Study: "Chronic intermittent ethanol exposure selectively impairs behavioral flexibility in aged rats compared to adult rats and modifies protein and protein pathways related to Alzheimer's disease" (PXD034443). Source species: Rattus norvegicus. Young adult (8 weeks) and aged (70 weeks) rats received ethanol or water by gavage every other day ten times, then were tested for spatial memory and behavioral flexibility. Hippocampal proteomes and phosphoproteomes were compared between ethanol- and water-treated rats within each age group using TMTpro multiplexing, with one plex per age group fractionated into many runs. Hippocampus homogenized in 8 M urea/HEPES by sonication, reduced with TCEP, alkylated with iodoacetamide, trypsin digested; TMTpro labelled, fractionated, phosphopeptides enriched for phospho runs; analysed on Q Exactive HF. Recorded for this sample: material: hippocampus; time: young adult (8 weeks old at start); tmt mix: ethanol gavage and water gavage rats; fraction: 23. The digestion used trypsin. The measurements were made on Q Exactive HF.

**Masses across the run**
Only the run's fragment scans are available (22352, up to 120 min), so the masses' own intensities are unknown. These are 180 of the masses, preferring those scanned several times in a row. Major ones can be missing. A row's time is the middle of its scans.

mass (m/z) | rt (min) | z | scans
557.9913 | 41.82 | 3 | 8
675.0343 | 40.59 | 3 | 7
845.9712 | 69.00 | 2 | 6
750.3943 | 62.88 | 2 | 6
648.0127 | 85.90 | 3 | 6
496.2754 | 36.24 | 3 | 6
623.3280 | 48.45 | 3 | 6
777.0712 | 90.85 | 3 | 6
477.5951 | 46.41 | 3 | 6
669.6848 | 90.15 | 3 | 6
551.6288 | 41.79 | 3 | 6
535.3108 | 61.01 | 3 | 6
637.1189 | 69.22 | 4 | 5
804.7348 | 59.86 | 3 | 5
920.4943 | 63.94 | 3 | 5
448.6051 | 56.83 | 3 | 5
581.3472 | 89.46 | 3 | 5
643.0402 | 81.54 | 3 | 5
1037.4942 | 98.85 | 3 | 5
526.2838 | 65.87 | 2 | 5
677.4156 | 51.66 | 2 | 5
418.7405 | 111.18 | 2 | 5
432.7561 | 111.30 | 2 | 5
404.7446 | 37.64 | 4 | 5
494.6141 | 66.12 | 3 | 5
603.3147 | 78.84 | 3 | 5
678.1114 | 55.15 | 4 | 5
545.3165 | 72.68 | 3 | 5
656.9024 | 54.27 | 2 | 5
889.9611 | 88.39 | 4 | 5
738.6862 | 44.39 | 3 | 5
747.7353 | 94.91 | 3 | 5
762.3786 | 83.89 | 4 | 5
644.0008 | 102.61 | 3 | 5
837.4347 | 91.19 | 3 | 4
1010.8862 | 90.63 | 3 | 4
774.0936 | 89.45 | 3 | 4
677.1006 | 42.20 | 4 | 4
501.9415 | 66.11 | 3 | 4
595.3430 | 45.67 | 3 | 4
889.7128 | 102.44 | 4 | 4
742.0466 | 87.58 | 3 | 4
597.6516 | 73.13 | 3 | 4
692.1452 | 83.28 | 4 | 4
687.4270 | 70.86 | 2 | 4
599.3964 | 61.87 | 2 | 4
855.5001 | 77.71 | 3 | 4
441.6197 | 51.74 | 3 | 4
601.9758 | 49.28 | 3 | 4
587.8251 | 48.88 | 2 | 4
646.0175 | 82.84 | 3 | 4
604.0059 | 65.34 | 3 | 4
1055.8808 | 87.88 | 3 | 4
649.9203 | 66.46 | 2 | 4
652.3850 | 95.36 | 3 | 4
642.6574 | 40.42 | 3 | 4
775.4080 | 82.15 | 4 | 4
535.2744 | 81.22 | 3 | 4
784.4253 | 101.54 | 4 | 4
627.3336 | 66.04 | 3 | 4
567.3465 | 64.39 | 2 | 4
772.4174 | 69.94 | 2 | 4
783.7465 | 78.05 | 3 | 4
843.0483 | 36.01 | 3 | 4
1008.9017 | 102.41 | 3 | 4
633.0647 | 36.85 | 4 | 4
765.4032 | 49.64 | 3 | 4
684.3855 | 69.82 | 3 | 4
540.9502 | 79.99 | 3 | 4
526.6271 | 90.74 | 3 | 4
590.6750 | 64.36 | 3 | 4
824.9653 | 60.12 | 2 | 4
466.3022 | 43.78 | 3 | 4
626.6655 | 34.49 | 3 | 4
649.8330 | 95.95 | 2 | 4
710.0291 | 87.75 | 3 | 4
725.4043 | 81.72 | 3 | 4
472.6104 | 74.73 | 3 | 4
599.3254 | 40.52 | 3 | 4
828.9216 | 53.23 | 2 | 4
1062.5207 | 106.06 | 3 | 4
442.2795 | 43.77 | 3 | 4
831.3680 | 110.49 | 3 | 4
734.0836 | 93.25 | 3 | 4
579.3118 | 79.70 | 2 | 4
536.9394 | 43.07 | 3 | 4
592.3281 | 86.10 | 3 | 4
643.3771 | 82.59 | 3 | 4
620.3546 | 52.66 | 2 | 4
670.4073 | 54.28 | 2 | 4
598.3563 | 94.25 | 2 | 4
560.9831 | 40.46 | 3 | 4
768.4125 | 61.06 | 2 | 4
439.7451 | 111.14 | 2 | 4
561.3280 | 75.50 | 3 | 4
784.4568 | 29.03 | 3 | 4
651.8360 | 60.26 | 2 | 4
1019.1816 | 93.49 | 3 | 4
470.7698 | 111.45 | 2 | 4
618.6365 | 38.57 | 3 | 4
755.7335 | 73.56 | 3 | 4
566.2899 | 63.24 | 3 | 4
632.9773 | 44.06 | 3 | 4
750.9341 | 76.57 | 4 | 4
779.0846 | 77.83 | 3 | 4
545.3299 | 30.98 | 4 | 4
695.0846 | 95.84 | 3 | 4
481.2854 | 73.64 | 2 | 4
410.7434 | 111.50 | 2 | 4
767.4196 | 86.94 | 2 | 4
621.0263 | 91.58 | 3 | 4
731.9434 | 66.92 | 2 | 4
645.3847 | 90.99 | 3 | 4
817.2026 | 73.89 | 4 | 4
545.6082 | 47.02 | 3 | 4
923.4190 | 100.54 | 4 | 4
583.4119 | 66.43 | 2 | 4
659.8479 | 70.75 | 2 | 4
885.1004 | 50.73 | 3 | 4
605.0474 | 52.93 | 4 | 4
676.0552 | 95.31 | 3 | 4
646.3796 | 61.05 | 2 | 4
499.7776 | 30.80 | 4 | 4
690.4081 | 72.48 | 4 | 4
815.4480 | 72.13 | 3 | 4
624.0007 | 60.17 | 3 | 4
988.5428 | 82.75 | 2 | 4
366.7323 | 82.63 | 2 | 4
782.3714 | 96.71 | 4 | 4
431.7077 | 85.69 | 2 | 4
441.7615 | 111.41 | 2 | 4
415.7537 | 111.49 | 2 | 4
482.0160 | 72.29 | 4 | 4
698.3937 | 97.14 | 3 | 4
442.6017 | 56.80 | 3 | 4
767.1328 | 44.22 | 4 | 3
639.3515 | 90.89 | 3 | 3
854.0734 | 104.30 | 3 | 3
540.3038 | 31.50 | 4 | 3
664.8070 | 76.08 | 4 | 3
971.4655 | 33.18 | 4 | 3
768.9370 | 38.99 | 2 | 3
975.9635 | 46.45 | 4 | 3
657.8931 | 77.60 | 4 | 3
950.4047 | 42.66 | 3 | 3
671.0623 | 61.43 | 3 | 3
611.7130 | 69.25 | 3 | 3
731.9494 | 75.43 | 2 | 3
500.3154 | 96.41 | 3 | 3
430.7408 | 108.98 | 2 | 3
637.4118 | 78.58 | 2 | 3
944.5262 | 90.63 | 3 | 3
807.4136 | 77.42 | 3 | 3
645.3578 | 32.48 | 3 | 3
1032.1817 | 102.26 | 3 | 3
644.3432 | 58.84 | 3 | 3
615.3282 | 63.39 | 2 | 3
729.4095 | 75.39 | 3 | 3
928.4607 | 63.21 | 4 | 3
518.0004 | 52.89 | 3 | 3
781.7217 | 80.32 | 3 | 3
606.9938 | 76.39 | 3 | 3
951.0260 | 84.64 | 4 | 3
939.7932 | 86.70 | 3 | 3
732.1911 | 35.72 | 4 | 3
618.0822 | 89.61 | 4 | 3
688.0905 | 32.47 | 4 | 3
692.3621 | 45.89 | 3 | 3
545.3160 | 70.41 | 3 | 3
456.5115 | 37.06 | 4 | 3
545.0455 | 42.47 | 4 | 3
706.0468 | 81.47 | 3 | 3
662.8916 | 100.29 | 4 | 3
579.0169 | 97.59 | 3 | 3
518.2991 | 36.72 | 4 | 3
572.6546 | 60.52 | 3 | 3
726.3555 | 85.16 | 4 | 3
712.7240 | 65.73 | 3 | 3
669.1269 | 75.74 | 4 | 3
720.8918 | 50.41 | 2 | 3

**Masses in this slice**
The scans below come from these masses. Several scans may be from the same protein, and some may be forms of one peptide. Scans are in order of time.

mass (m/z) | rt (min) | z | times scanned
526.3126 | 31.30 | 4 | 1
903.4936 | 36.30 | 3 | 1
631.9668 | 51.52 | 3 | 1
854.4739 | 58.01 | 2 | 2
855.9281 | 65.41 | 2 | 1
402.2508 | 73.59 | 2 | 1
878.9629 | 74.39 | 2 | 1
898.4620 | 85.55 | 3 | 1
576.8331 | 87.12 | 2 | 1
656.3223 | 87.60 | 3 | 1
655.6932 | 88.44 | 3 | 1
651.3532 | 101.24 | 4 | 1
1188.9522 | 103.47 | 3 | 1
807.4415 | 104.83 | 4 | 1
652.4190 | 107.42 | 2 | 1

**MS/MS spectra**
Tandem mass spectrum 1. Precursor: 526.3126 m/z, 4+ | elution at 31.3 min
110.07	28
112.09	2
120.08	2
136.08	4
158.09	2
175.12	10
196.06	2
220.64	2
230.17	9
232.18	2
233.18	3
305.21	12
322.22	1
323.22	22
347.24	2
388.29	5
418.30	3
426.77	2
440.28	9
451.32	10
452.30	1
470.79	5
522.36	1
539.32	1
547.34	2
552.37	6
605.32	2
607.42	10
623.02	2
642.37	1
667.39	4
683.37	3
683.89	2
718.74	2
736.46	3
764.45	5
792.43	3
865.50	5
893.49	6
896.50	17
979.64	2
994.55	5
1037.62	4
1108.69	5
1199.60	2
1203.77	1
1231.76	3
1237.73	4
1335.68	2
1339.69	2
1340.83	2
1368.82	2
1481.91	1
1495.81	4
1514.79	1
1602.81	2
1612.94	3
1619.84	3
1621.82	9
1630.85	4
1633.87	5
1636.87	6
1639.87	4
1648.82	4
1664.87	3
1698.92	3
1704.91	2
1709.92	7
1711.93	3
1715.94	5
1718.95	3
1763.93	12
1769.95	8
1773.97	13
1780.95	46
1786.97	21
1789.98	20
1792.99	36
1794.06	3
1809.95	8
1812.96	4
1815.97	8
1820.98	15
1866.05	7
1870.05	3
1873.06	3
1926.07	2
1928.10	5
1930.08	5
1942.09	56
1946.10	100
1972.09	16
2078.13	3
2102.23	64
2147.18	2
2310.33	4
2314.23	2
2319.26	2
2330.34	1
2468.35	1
Matched peaks: {"112.09": "R-NH3 immonium", "158.09": "y1-NH3", "175.12": "y1", "305.21": "tag ion", "418.30": "b1", "547.34": "b2", "607.42": "y2", "683.89": "b6(2+)", "736.46": "y3", "865.50": "y4", "979.64": "b3", "994.55": "y5", "1108.69": "b4", "1237.73": "b5", "1495.81": "b7", "1928.10": "b8", "2102.23": "prec"}
Matches: {"[+304.2071]-IEK[+304.2071]EEEEK[+304.2071]R": "90%"}

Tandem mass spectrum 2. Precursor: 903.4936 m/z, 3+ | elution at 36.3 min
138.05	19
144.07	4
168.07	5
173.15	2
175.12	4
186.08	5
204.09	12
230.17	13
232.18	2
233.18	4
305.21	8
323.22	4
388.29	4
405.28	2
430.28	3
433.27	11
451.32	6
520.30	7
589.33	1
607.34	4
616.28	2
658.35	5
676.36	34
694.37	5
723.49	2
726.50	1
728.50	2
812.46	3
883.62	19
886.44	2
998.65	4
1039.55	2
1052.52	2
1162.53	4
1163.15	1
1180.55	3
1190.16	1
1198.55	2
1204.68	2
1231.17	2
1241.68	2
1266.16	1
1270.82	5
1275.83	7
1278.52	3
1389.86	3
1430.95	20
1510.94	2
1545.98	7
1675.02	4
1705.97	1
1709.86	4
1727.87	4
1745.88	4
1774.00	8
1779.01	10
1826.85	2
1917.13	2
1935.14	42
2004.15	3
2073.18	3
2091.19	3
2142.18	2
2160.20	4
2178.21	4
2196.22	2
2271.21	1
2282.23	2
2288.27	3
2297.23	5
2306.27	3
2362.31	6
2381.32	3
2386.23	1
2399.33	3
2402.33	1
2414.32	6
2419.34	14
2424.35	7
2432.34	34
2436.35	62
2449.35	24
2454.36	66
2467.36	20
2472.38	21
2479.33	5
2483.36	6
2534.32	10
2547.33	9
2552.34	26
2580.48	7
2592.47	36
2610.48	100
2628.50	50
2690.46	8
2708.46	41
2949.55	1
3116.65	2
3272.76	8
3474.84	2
Matched peaks: {"305.21": "tag ion", "405.28": "a1", "433.27": "b1", "451.32": "y1", "520.30": "b2", "589.33": "b3-H2O", "607.34": "b3", "676.36": "b4-H3PO4", "883.62": "y2", "998.65": "y3", "1180.55": "b8-H3PO4", "1278.52": "b8", "1430.95": "y4", "1545.98": "y5", "1675.02": "y6", "1727.87": "b10-H3PO4", "1917.13": "y8-H2O", "1935.14": "y8", "2004.15": "y9-H3PO4", "2091.19": "y10-H3PO4", "2178.21": "y11-H3PO4", "2708.46": "prec"}
Matches: {"[+304.2071]-QSSS[+79.9663]PYEDK[+304.2071]DK[+304.2071]K[+304.2071]": "90%"}

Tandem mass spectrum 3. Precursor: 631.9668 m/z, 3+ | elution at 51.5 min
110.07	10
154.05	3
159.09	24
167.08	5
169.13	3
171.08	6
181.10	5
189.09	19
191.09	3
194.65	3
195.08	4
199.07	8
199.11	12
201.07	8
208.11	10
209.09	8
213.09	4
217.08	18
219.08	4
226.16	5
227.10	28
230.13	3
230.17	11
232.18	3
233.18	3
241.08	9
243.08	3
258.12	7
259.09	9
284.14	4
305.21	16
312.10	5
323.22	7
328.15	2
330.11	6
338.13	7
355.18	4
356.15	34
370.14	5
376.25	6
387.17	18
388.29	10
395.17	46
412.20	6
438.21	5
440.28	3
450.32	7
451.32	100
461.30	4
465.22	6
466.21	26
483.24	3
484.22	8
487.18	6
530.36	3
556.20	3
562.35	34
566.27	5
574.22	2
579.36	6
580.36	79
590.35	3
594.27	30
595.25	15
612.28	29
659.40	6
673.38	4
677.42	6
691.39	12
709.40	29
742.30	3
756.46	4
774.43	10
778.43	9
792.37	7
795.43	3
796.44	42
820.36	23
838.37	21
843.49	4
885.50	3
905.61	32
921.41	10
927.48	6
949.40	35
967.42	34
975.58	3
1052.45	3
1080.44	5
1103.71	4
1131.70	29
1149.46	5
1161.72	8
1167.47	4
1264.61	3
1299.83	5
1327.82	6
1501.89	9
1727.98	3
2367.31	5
Matched peaks: {"159.09": "W immonium", "189.09": "SE-CO internal", "191.09": "MS-CO internal", "199.07": "SE-H2O internal", "199.11": "EP-CO internal", "201.07": "MS-H2O internal", "208.11": "b2-H2O", "209.09": "b2-NH3", "217.08": "SE internal", "219.08": "MS internal", "226.16": "y1(2+)", "227.10": "EP internal", "230.13": "WA-CO internal", "241.08": "EE-H2O internal", "258.12": "WA internal", "259.09": "EE internal", "284.14": "PW internal", "305.21": "tag ion", "338.13": "EPE-H2O internal", "355.18": "PWA internal", "356.15": "EPE internal", "387.17": "WAE internal", "395.17": "b3-NH3", "412.20": "b3", "451.32": "y1", "465.22": "b4-H2O", "466.21": "b4-NH3", "483.24": "b4", "484.22": "PWAE internal", "487.18": "PEEM internal", "562.35": "y2-H2O", "574.22": "PEEMS internal", "580.36": "y2", "594.27": "b5-H2O", "595.25": "b5-NH3", "612.28": "b5", "691.39": "y3-H2O", "709.40": "y3", "778.43": "y4-H2O", "796.44": "y4", "820.36": "b7-H2O", "838.37": "b7", "927.48": "y5", "949.40": "b8-H2O", "967.42": "b8", "1080.44": "b9-H2O", "1167.47": "b10-H2O", "1264.61": "y8-H2O"}
Matches: {"QPWAEPEEMSEEK[+304.2071]": "99%"}

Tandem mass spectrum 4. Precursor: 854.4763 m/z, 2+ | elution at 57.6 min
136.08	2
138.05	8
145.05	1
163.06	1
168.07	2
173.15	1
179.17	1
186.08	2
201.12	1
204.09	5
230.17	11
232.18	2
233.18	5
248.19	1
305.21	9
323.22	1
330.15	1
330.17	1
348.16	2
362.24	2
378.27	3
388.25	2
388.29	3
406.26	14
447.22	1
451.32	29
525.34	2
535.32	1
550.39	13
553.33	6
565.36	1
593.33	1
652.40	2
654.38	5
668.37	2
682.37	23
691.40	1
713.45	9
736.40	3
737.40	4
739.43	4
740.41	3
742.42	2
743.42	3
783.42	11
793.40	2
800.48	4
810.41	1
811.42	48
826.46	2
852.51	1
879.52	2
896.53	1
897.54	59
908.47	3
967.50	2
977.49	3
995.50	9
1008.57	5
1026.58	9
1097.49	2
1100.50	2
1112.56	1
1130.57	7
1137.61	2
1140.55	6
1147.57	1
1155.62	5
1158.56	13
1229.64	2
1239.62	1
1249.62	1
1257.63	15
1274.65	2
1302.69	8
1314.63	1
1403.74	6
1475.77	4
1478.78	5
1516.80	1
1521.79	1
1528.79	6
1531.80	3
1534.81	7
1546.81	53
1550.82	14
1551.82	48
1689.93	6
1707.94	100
Matched peaks: {"136.08": "Y immonium", "305.21": "tag ion", "330.15": "PSY-H2O internal", "348.16": "PSY internal", "378.27": "a1", "406.26": "b1", "447.22": "PSYV internal", "451.32": "y1", "525.34": "a2", "535.32": "b2-H2O", "550.39": "y2", "553.33": "b2", "654.38": "a3", "682.37": "b3", "713.45": "y3", "783.42": "a4", "793.40": "b4-H2O", "800.48": "y4", "811.42": "b4", "879.52": "y5-H2O", "897.54": "y5", "908.47": "b5", "967.50": "a6", "977.49": "b6-H2O", "995.50": "b6", "1008.57": "y6-H2O", "1026.58": "y6", "1130.57": "a7", "1137.61": "y7-H2O", "1140.55": "b7-H2O", "1155.62": "y7", "1158.56": "b7", "1229.64": "a8", "1239.62": "b8-H2O", "1257.63": "b8", "1302.69": "y8", "1707.94": "prec"}
Matches: {"[+304.2071]-TFEEPSYVK[+304.2071]": "99%"}

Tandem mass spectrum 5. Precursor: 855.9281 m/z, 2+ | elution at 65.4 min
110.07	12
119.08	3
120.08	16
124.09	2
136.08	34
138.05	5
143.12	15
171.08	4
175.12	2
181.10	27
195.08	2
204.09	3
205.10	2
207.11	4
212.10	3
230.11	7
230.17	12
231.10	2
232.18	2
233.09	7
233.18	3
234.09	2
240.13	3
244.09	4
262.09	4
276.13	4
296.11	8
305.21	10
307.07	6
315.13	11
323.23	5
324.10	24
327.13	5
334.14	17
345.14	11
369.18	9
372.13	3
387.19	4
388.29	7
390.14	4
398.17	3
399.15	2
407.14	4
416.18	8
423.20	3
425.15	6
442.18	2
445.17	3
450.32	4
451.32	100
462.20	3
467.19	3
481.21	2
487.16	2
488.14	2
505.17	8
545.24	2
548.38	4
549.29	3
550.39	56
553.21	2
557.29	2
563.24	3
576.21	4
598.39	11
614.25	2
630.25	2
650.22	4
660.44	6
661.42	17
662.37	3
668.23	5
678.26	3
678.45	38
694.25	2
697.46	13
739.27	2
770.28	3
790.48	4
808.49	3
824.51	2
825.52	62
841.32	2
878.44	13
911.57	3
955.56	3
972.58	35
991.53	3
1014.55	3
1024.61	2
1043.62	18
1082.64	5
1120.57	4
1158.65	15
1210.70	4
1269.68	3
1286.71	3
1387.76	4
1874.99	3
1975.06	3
Matched peaks: {"120.08": "F immonium", "136.08": "Y immonium", "212.10": "TQ-H2O internal", "230.11": "TQ internal", "234.09": "C[+57.0215]T-CO internal", "244.09": "QD internal", "262.09": "C[+57.0215]T internal", "276.13": "FQ internal", "296.11": "a2", "305.21": "tag ion", "315.13": "QDA internal", "324.10": "b2", "327.13": "TQD-H2O internal", "334.14": "DAF internal", "345.14": "TQD internal", "372.13": "C[+57.0215]TQ-H2O internal", "390.14": "C[+57.0215]TQ internal", "407.14": "b3-H2O", "416.18": "TQDA internal", "423.20": "FFQ internal", "425.15": "b3", "451.32": "y1", "462.20": "QDAF internal", "481.21": "DAFF internal", "505.17": "C[+57.0215]TQD internal", "550.39": "y2", "553.21": "b4", "650.22": "b5-H2O", "660.44": "y3-H2O", "661.42": "y3-NH3", "668.23": "b5", "678.45": "y3", "739.27": "b6", "808.49": "y4-NH3", "825.52": "y4", "955.56": "y5-NH3", "972.58": "y5", "1043.62": "y6", "1158.65": "y7", "1269.68": "y8-NH3", "1286.71": "y8", "1387.76": "y9"}
Matches: {"YC[+57.0215]TQDAFFQVK[+304.2071]": "99%"}

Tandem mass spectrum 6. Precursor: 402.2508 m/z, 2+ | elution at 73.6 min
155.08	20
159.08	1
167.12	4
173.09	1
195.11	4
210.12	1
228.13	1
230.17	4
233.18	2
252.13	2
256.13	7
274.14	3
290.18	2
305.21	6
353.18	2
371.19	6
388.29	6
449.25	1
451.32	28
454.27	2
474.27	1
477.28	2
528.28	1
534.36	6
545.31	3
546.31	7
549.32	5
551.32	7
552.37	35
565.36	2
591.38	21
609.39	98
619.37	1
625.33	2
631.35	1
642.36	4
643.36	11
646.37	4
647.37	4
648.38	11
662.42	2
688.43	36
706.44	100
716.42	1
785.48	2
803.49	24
Matched peaks: no assignments
Matches: unassigned

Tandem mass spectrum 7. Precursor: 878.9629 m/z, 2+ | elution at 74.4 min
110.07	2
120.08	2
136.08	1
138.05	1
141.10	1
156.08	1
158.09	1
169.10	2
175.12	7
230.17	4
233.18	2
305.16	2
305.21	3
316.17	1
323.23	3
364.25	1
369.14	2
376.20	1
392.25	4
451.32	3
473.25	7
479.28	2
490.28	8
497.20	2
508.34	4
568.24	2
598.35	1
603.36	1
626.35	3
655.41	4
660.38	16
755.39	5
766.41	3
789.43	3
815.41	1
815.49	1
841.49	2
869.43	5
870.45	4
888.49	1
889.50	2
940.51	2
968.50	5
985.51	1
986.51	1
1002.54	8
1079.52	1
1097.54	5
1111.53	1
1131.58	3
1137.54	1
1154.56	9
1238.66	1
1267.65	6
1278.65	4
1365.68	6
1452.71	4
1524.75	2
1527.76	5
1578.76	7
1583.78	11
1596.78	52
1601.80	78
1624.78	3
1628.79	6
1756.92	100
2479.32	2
Matched peaks: {"120.08": "F immonium", "158.09": "y1-NH3", "175.12": "y1", "305.16": "y2-NH3", "305.21": "tag ion", "316.17": "PAF internal", "364.25": "a1", "376.20": "y3-NH3", "392.25": "b1", "473.25": "y4-NH3", "479.28": "b2", "490.28": "y4", "598.35": "a3", "603.36": "y5", "626.35": "b3", "660.38": "y6", "755.39": "b4", "789.43": "y7", "869.43": "b5", "870.45": "prec-NH3(2+)", "888.49": "y8", "940.51": "a6", "968.50": "b6", "985.51": "y9-NH3", "986.51": "y9-NH3 iso1", "1002.54": "y9", "1097.54": "b7", "1131.58": "y10", "1137.54": "b8-NH3", "1154.56": "b8", "1267.65": "b9", "1278.65": "y11", "1365.68": "y12", "1756.92": "prec"}
Matches: {"[+304.2071]-SSFENVEGLPAFR": "99%"}

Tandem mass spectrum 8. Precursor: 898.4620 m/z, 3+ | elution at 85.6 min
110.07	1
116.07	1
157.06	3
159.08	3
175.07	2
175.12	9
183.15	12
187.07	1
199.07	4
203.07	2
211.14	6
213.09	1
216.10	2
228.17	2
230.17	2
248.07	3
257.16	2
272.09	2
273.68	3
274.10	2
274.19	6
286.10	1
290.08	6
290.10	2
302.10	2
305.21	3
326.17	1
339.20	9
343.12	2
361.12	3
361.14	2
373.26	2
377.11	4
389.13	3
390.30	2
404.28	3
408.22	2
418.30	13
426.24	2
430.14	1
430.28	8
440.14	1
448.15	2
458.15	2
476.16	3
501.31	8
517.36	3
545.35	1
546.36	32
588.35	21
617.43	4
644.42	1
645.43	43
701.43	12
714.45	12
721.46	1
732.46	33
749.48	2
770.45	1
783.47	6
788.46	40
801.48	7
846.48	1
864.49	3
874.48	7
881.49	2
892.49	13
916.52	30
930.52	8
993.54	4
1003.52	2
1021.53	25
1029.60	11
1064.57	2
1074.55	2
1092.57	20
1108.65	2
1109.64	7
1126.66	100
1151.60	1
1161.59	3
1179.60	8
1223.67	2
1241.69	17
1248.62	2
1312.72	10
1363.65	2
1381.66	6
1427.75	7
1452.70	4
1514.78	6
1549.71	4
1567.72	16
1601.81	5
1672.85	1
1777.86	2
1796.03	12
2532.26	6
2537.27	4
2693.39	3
Matched peaks: {"157.06": "SS-H2O internal", "159.08": "AS internal", "175.07": "SS internal", "175.12": "y1", "183.15": "PL-CO internal", "187.07": "DA internal", "203.07": "SD internal", "211.14": "PL internal", "213.09": "DP internal", "216.10": "QS internal", "248.07": "SC[+57.0215] internal", "257.16": "y2-NH3", "272.09": "SSD-H2O internal", "274.10": "SDA internal", "274.19": "y2", "290.08": "C[+57.0215]E internal", "290.10": "SSD internal", "302.10": "DAD internal", "305.21": "tag ion", "326.17": "DPL internal", "339.20": "PLQ internal", "361.12": "C[+57.0215]EA internal", "361.14": "ASSD internal", "373.26": "y3", "377.11": "SC[+57.0215]E internal", "389.13": "SDAD internal", "390.30": "a1", "418.30": "b1", "426.24": "PLQS internal", "430.28": "y4", "448.15": "SC[+57.0215]EA internal", "501.31": "y5", "546.36": "b2", "588.35": "y6", "617.43": "a3", "645.43": "b3", "701.43": "y7", "714.45": "b4-H2O", "732.46": "b4", "770.45": "y8-H2O", "788.46": "y8", "864.49": "a5", "874.48": "b5-H2O", "892.49": "b5", "916.52": "y9", "993.54": "a6", "1003.52": "b6-H2O", "1021.53": "b6", "1029.60": "y10", "1064.57": "a7", "1074.55": "b7-H2O", "1092.57": "b7", "1108.65": "y11-H2O", "1109.64": "y11-NH3", "1126.66": "y11", "1151.60": "a8", "1161.59": "b8-H2O", "1179.60": "b8", "1223.67": "y12-H2O", "1241.69": "y12", "1248.62": "b9-H2O", "1312.72": "y13", "1363.65": "b10-H2O", "1381.66": "b10", "1427.75": "y14", "1452.70": "b11", "1514.78": "y15", "1549.71": "b12-H2O", "1567.72": "b12", "1601.81": "y16", "1672.85": "y17", "1777.86": "b14"}
Matches: {"[+304.2071]-LQVSC[+57.0215]EASSDADPLQSLSAGVVR": "99%"}

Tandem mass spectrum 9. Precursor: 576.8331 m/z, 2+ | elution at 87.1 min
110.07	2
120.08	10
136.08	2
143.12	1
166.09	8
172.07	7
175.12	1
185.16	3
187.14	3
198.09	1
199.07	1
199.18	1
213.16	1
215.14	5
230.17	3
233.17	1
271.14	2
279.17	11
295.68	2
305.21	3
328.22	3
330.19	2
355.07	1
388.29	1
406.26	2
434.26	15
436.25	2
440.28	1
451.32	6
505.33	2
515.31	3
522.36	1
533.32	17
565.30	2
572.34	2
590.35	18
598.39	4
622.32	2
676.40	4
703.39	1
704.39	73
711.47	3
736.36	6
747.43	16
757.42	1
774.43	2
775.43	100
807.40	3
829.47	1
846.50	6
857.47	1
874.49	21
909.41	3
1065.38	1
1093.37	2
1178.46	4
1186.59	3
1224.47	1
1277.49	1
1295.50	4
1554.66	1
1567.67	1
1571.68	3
Matched peaks: {"120.08": "F immonium", "166.09": "y1", "172.07": "GN internal", "185.16": "VL-CO internal", "213.16": "VL internal", "271.14": "VGN internal", "279.17": "y2", "305.21": "tag ion", "406.26": "a1", "434.26": "b1", "505.33": "a2", "515.31": "b2-H2O", "533.32": "b2", "572.34": "b3-H2O", "590.35": "b3", "676.40": "a4", "704.39": "b4", "747.43": "a5", "757.42": "b5-H2O", "775.43": "b5", "846.50": "a6", "857.47": "b6-NH3", "874.49": "b6"}
Matches: {"[+304.2071]-EVGNAVLF": "99%"}

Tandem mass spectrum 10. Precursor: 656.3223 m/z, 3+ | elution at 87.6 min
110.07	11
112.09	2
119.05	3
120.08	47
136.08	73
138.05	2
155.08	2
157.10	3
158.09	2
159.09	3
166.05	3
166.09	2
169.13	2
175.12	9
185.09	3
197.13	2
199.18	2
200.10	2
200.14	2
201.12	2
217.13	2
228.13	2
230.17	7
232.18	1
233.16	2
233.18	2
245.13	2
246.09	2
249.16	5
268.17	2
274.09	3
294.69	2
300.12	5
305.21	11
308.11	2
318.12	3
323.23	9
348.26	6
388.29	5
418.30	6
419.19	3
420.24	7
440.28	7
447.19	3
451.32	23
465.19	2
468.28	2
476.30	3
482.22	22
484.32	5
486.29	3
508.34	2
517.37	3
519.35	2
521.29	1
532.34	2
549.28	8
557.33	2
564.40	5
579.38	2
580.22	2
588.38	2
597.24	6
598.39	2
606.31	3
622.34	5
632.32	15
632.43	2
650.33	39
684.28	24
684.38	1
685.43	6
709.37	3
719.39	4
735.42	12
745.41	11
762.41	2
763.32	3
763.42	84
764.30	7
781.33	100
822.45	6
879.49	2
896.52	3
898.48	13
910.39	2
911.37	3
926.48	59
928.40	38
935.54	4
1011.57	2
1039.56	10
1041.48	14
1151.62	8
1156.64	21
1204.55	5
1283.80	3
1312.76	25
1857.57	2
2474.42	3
Matched peaks: {"112.09": "R-NH3 immonium", "120.08": "F immonium", "136.08": "Y immonium", "157.10": "PS-CO internal", "158.09": "y1-NH3", "175.12": "y1", "185.09": "PS internal", "217.13": "FP-CO internal", "245.13": "FP internal", "300.12": "PSD internal", "305.21": "tag ion", "308.11": "FC[+57.0215] internal", "318.12": "y2-NH3", "420.24": "b1", "447.19": "FPSD internal", "465.19": "y3-NH3", "482.22": "y3", "521.29": "a2", "549.28": "b2", "580.22": "y4-NH3", "597.24": "y4", "622.34": "a3", "632.32": "b3-H2O", "650.33": "b3", "684.28": "y5", "735.42": "a4", "745.41": "b4-H2O", "763.32": "y6-H2O", "763.42": "b4", "764.30": "y6-NH3", "781.33": "y6", "898.48": "a5", "910.39": "y7-H2O", "911.37": "y7-NH3", "926.48": "b5", "928.40": "y7", "1011.57": "a6", "1039.56": "b6", "1041.48": "y8", "1204.55": "y9"}
Matches: {"[+304.2071]-DETLYIFPSDFC[+57.0215]R": "99%"}

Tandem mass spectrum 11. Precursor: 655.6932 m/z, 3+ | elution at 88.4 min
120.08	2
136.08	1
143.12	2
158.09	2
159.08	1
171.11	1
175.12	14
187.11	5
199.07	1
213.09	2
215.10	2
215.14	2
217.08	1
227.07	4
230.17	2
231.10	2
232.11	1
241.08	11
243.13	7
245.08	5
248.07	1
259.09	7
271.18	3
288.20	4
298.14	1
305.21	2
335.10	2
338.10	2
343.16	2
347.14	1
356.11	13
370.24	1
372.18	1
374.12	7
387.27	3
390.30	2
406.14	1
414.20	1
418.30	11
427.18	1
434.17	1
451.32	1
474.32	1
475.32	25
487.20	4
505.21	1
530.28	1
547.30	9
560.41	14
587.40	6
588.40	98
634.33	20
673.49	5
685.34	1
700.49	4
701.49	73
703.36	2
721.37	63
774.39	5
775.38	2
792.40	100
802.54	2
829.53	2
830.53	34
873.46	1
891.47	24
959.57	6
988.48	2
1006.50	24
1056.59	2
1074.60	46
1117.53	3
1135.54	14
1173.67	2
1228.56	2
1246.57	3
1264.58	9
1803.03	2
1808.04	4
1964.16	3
Matched peaks: {"143.12": "GL-CO internal", "158.09": "y1-NH3", "159.08": "AS internal", "171.11": "GL internal", "175.12": "y1", "187.11": "DV-CO internal", "215.10": "DV internal", "215.14": "IE-CO internal", "217.08": "ED-CO internal", "227.07": "ED-H2O internal", "231.10": "EE-CO internal", "241.08": "EE-H2O internal", "243.13": "IE internal", "245.08": "ED internal", "248.07": "SC[+57.0215] internal", "259.09": "EE internal", "271.18": "y2-NH3", "288.20": "y2", "305.21": "tag ion", "335.10": "SSC[+57.0215] internal", "347.14": "SC[+57.0215]V internal", "356.11": "EED-H2O internal", "370.24": "y3-NH3", "372.18": "IEE internal", "374.12": "EED internal", "387.27": "y3", "390.30": "a1", "406.14": "ASSC[+57.0215] internal", "418.30": "b1", "434.17": "SSC[+57.0215]V internal", "475.32": "b2", "487.20": "IEED internal", "530.28": "y4-NH3", "547.30": "y4", "560.41": "a3", "588.40": "b3", "634.33": "y5", "673.49": "a4", "701.49": "b4", "703.36": "y6-H2O", "721.37": "y6", "774.39": "y14(2+)", "775.38": "y7-NH3", "792.40": "y7", "802.54": "a5", "830.53": "b5", "873.46": "y8-H2O", "891.47": "y8", "959.57": "b6", "988.48": "y9-H2O", "1006.50": "y9", "1056.59": "b7-H2O", "1074.60": "b7", "1117.53": "y10-H2O", "1135.54": "y10", "1173.67": "b8", "1246.57": "y11-H2O", "1264.58": "y11"}
Matches: {"[+304.2071]-LGLIEEDVASSC[+57.0215]VLR": "99%"}

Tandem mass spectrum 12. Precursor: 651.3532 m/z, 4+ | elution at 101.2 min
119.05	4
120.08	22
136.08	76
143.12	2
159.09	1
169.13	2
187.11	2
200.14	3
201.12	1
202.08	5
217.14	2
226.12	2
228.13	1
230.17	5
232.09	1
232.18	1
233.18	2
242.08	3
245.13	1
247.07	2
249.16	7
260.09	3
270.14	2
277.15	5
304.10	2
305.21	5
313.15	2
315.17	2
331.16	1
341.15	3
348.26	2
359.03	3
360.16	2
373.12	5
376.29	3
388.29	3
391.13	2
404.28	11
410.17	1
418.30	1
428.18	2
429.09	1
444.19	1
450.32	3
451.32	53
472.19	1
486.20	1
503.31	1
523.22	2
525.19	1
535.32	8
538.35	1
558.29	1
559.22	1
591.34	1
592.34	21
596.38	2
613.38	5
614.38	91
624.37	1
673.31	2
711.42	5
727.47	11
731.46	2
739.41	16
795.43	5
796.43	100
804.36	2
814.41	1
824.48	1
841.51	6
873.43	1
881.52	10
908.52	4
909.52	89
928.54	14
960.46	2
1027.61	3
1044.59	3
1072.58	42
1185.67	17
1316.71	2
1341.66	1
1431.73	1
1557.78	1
Matched peaks: {"120.08": "F immonium", "136.08": "Y immonium", "187.11": "SV internal", "200.14": "NI-CO internal", "202.08": "SN internal", "217.14": "LM-CO internal", "228.13": "NI internal", "242.08": "DGS-H2O internal", "245.13": "LM internal", "247.07": "MD internal", "249.16": "LY-CO internal", "260.09": "DGS internal", "277.15": "LY internal", "304.10": "MDG internal", "305.21": "tag ion", "315.17": "SNI internal", "331.16": "GSVS internal", "360.16": "LMD internal", "376.29": "a1", "391.13": "MDGS internal", "404.28": "b1", "451.32": "y1", "523.22": "YLMD internal", "535.32": "b2", "592.34": "b3", "596.38": "y2-H2O", "614.38": "y2", "711.42": "a4", "727.47": "y3", "739.41": "b4", "796.43": "b5", "824.48": "y4-NH3", "841.51": "y4", "881.52": "a6", "909.52": "b6", "928.54": "y5", "1027.61": "y6", "1044.59": "a7", "1072.58": "b7", "1185.67": "b8", "1316.71": "b9", "1431.73": "b10", "1557.78": "b12-H2O"}
Matches: {"[+304.2071]-VMGFGLYLMDGSVSNIYK[+304.2071]": "99%"}

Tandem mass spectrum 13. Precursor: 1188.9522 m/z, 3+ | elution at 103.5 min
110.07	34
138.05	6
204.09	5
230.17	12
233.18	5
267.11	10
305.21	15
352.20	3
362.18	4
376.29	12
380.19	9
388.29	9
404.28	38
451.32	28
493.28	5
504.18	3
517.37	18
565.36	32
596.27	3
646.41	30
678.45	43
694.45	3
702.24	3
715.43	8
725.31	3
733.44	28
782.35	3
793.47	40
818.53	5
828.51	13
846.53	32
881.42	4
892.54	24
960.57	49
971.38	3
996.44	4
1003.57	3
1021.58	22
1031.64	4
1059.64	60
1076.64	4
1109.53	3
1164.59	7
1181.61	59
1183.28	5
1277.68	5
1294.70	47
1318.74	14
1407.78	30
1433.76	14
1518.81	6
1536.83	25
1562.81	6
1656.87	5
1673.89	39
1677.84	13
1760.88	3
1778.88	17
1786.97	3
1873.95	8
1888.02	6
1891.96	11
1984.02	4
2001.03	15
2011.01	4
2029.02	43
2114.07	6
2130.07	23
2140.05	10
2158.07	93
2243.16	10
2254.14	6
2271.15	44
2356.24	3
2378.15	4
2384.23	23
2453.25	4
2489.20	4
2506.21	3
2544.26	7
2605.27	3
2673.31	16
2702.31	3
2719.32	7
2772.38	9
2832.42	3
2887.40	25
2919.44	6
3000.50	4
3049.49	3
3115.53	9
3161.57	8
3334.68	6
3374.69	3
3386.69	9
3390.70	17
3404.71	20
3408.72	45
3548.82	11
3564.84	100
Matched peaks: {"110.07": "H immonium", "267.11": "HE internal", "305.21": "tag ion", "352.20": "TLH internal", "362.18": "LHE-H2O internal", "376.29": "a1", "380.19": "LHE internal", "404.28": "b1", "451.32": "y1", "493.28": "LHEI internal", "504.18": "QMDE internal", "517.37": "b2", "565.36": "y2", "646.41": "b3", "678.45": "y3", "715.43": "b4-H2O", "733.44": "b4", "793.47": "y4", "818.53": "a5", "828.51": "b5-H2O", "846.53": "b5", "892.54": "y5", "960.57": "b6", "1003.57": "y6-H2O", "1021.58": "y6", "1031.64": "a7", "1059.64": "b7", "1164.59": "y7-NH3", "1181.61": "y7", "1183.28": "prec-NH3(3+)", "1277.68": "y8-NH3", "1294.70": "y8", "1318.74": "b9", "1407.78": "y9", "1433.76": "b10", "1518.81": "y10-H2O", "1536.83": "y10", "1562.81": "b11", "1656.87": "y11-NH3", "1673.89": "y11", "1677.84": "b12", "1760.88": "b13-H2O", "1778.88": "b13", "1786.97": "y12", "1873.95": "b14-H2O", "1888.02": "y13", "1891.96": "b14", "2001.03": "a15", "2011.01": "b15-H2O", "2029.02": "b15", "2114.07": "y15-H2O", "2130.07": "a16", "2140.05": "b16-H2O", "2158.07": "b16", "2243.16": "a17", "2254.14": "b17-NH3", "2271.15": "b17", "2356.24": "a18", "2378.15": "y17", "2384.23": "b18", "2489.20": "y18-NH3", "2506.21": "y18", "2544.26": "b19", "2605.27": "y19", "2673.31": "b20", "2702.31": "y20-NH3", "2719.32": "y20", "2772.38": "b21", "2832.42": "y21", "2887.40": "b22", "2919.44": "y22", "3000.50": "b23", "3161.57": "y24", "3564.84": "prec"}
Matches: {"[+304.2071]-VLESINVQMDEDTLHEILC[+57.0215]EVDLNK[+304.2071]": "99%"}

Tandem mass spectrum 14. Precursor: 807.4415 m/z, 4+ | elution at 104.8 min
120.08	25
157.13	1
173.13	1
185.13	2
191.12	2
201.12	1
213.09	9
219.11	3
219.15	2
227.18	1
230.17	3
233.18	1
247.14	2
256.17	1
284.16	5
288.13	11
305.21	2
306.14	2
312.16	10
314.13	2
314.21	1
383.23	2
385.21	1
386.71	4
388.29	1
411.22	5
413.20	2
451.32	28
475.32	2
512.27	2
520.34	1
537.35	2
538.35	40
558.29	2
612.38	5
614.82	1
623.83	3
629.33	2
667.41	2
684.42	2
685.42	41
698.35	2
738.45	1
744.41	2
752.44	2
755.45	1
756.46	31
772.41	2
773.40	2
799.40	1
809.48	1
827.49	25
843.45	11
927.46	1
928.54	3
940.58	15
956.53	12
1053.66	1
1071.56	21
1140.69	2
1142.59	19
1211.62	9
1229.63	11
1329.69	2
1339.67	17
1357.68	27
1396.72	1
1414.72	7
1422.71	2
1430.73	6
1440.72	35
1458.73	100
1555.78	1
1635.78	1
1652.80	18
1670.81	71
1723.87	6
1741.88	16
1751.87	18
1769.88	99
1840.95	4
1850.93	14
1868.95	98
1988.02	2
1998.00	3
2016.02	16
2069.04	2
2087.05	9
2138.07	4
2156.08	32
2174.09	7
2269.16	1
Matched peaks: {"120.08": "F immonium", "157.13": "AI-CO internal", "173.13": "SI-CO internal", "185.13": "AI internal", "191.12": "FA-CO internal", "201.12": "SI internal", "213.09": "PD internal", "219.11": "FA internal", "219.15": "VF-CO internal", "227.18": "IL internal", "247.14": "VF internal", "256.17": "LAA internal", "288.13": "FAS-H2O internal", "305.21": "tag ion", "306.14": "FAS internal", "312.16": "PDV internal", "314.13": "TPD internal", "314.21": "SIL internal", "386.71": "b4(2+)", "411.22": "PDVV internal", "413.20": "TPDV internal", "451.32": "y1", "475.32": "b2", "520.34": "y2-H2O", "538.35": "y2", "558.29": "PDVVF internal", "612.38": "b3", "629.33": "PDVVFA internal", "667.41": "y3-H2O", "685.42": "y3", "738.45": "y4-H2O", "744.41": "a4", "756.46": "y4", "772.41": "b4", "809.48": "y5-H2O", "827.49": "y5", "843.45": "b5", "928.54": "a6", "940.58": "y6", "956.53": "b6", "1053.66": "y7", "1071.56": "b7", "1140.69": "y8", "1142.59": "b8", "1211.62": "b9-H2O", "1229.63": "b9", "1329.69": "a10", "1339.67": "b10-H2O", "1357.68": "b10", "1430.73": "a11", "1440.72": "b11-H2O", "1458.73": "b11", "1555.78": "b12", "1652.80": "b13-H2O", "1670.81": "b13", "1741.88": "a14", "1751.87": "b14-H2O", "1769.88": "b14", "1840.95": "a15", "1850.93": "b15-H2O", "1868.95": "b15", "1988.02": "a16", "1998.00": "b16-H2O", "2016.02": "b16", "2069.04": "b17-H2O", "2087.05": "b17", "2156.08": "b18-H2O", "2174.09": "b18", "2269.16": "b19-H2O"}
Matches: {"[+304.2071]-GIHC[+57.0215]AIDASQTPDVVFASILAAFSK[+304.2071]": "99%"}

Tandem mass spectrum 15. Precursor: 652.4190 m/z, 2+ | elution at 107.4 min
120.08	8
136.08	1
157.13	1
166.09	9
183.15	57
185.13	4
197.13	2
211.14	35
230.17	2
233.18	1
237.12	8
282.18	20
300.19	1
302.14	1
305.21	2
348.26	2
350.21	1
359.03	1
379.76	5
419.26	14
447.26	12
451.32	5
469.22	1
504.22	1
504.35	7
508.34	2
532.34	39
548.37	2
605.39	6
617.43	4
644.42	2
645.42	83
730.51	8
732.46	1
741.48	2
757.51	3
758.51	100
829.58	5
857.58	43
Matched peaks: {"120.08": "F immonium", "157.13": "IA-CO internal", "166.09": "y1", "183.15": "PI-CO internal", "185.13": "IA internal", "197.13": "VP internal", "211.14": "PI internal", "237.12": "y2", "282.18": "PIA internal", "305.21": "tag ion", "350.21": "y3", "419.26": "b1", "447.26": "y4", "504.35": "a2", "532.34": "b2", "617.43": "a3", "645.42": "b3", "730.51": "a4", "741.48": "b4-NH3", "758.51": "b4", "829.58": "a5", "857.58": "b5"}
Matches: {"[+304.2071]-NILLVPIAF": "99%"}

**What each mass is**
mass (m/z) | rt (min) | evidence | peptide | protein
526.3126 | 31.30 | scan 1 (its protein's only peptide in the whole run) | [+304.2071]-IEK[+304.2071]EEEEK[+304.2071]R | Acbd3 (rests on one peptide)
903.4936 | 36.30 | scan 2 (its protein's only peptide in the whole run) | [+304.2071]-QSSS[+79.9663]PYEDK[+304.2071]DK[+304.2071]K[+304.2071] | Srrm2 (rests on one peptide)
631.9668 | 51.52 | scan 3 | QPWAEPEEMSEEK[+304.2071] | Slc17a7
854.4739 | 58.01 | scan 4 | [+304.2071]-TFEEPSYVK[+304.2071] | Mt-co1
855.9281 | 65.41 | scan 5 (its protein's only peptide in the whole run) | YC[+57.0215]TQDAFFQVK[+304.2071] | Ech1 (rests on one peptide)
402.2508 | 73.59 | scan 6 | unknown | -
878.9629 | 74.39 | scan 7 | [+304.2071]-SSFENVEGLPAFR | Scarb2
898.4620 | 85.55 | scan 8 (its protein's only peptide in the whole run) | [+304.2071]-LQVSC[+57.0215]EASSDADPLQSLSAGVVR | Gon7 (rests on one peptide)
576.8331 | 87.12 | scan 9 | [+304.2071]-EVGNAVLF | Cyfip1
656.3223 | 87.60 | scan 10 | [+304.2071]-DETLYIFPSDFC[+57.0215]R | Scarb2
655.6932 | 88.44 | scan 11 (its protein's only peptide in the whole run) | [+304.2071]-LGLIEEDVASSC[+57.0215]VLR | Srrm2 (rests on one peptide)
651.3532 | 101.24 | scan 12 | [+304.2071]-VMGFGLYLMDGSVSNIYK[+304.2071] | Cyfip1
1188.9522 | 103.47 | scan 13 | [+304.2071]-VLESINVQMDEDTLHEILC[+57.0215]EVDLNK[+304.2071] | Gpd2
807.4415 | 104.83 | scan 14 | [+304.2071]-GIHC[+57.0215]AIDASQTPDVVFASILAAFSK[+304.2071] | Ak2
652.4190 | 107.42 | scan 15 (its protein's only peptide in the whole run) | [+304.2071]-NILLVPIAF | Fech (rests on one peptide)

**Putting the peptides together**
- Scans 2 and 11: 2 peptides of Serine/arginine repetitive matrix 2 (Srrm2, A0A8I6A2Y2). These scans cover residues 329-340 and 1135-1149 of its 2707 residues.
- Scans 7 and 10: 2 peptides of Lysosome membrane protein 2 (Scarb2, P27615). These scans cover residues 263-275 and 282-294 of its 478 residues.
- Scans 9 and 12: 2 peptides of Cytoplasmic FMR1-interacting protein (Cyfip1, A0ABK0LKV3). These scans cover residues 273-290 and 1006-1013 of its 1260 residues.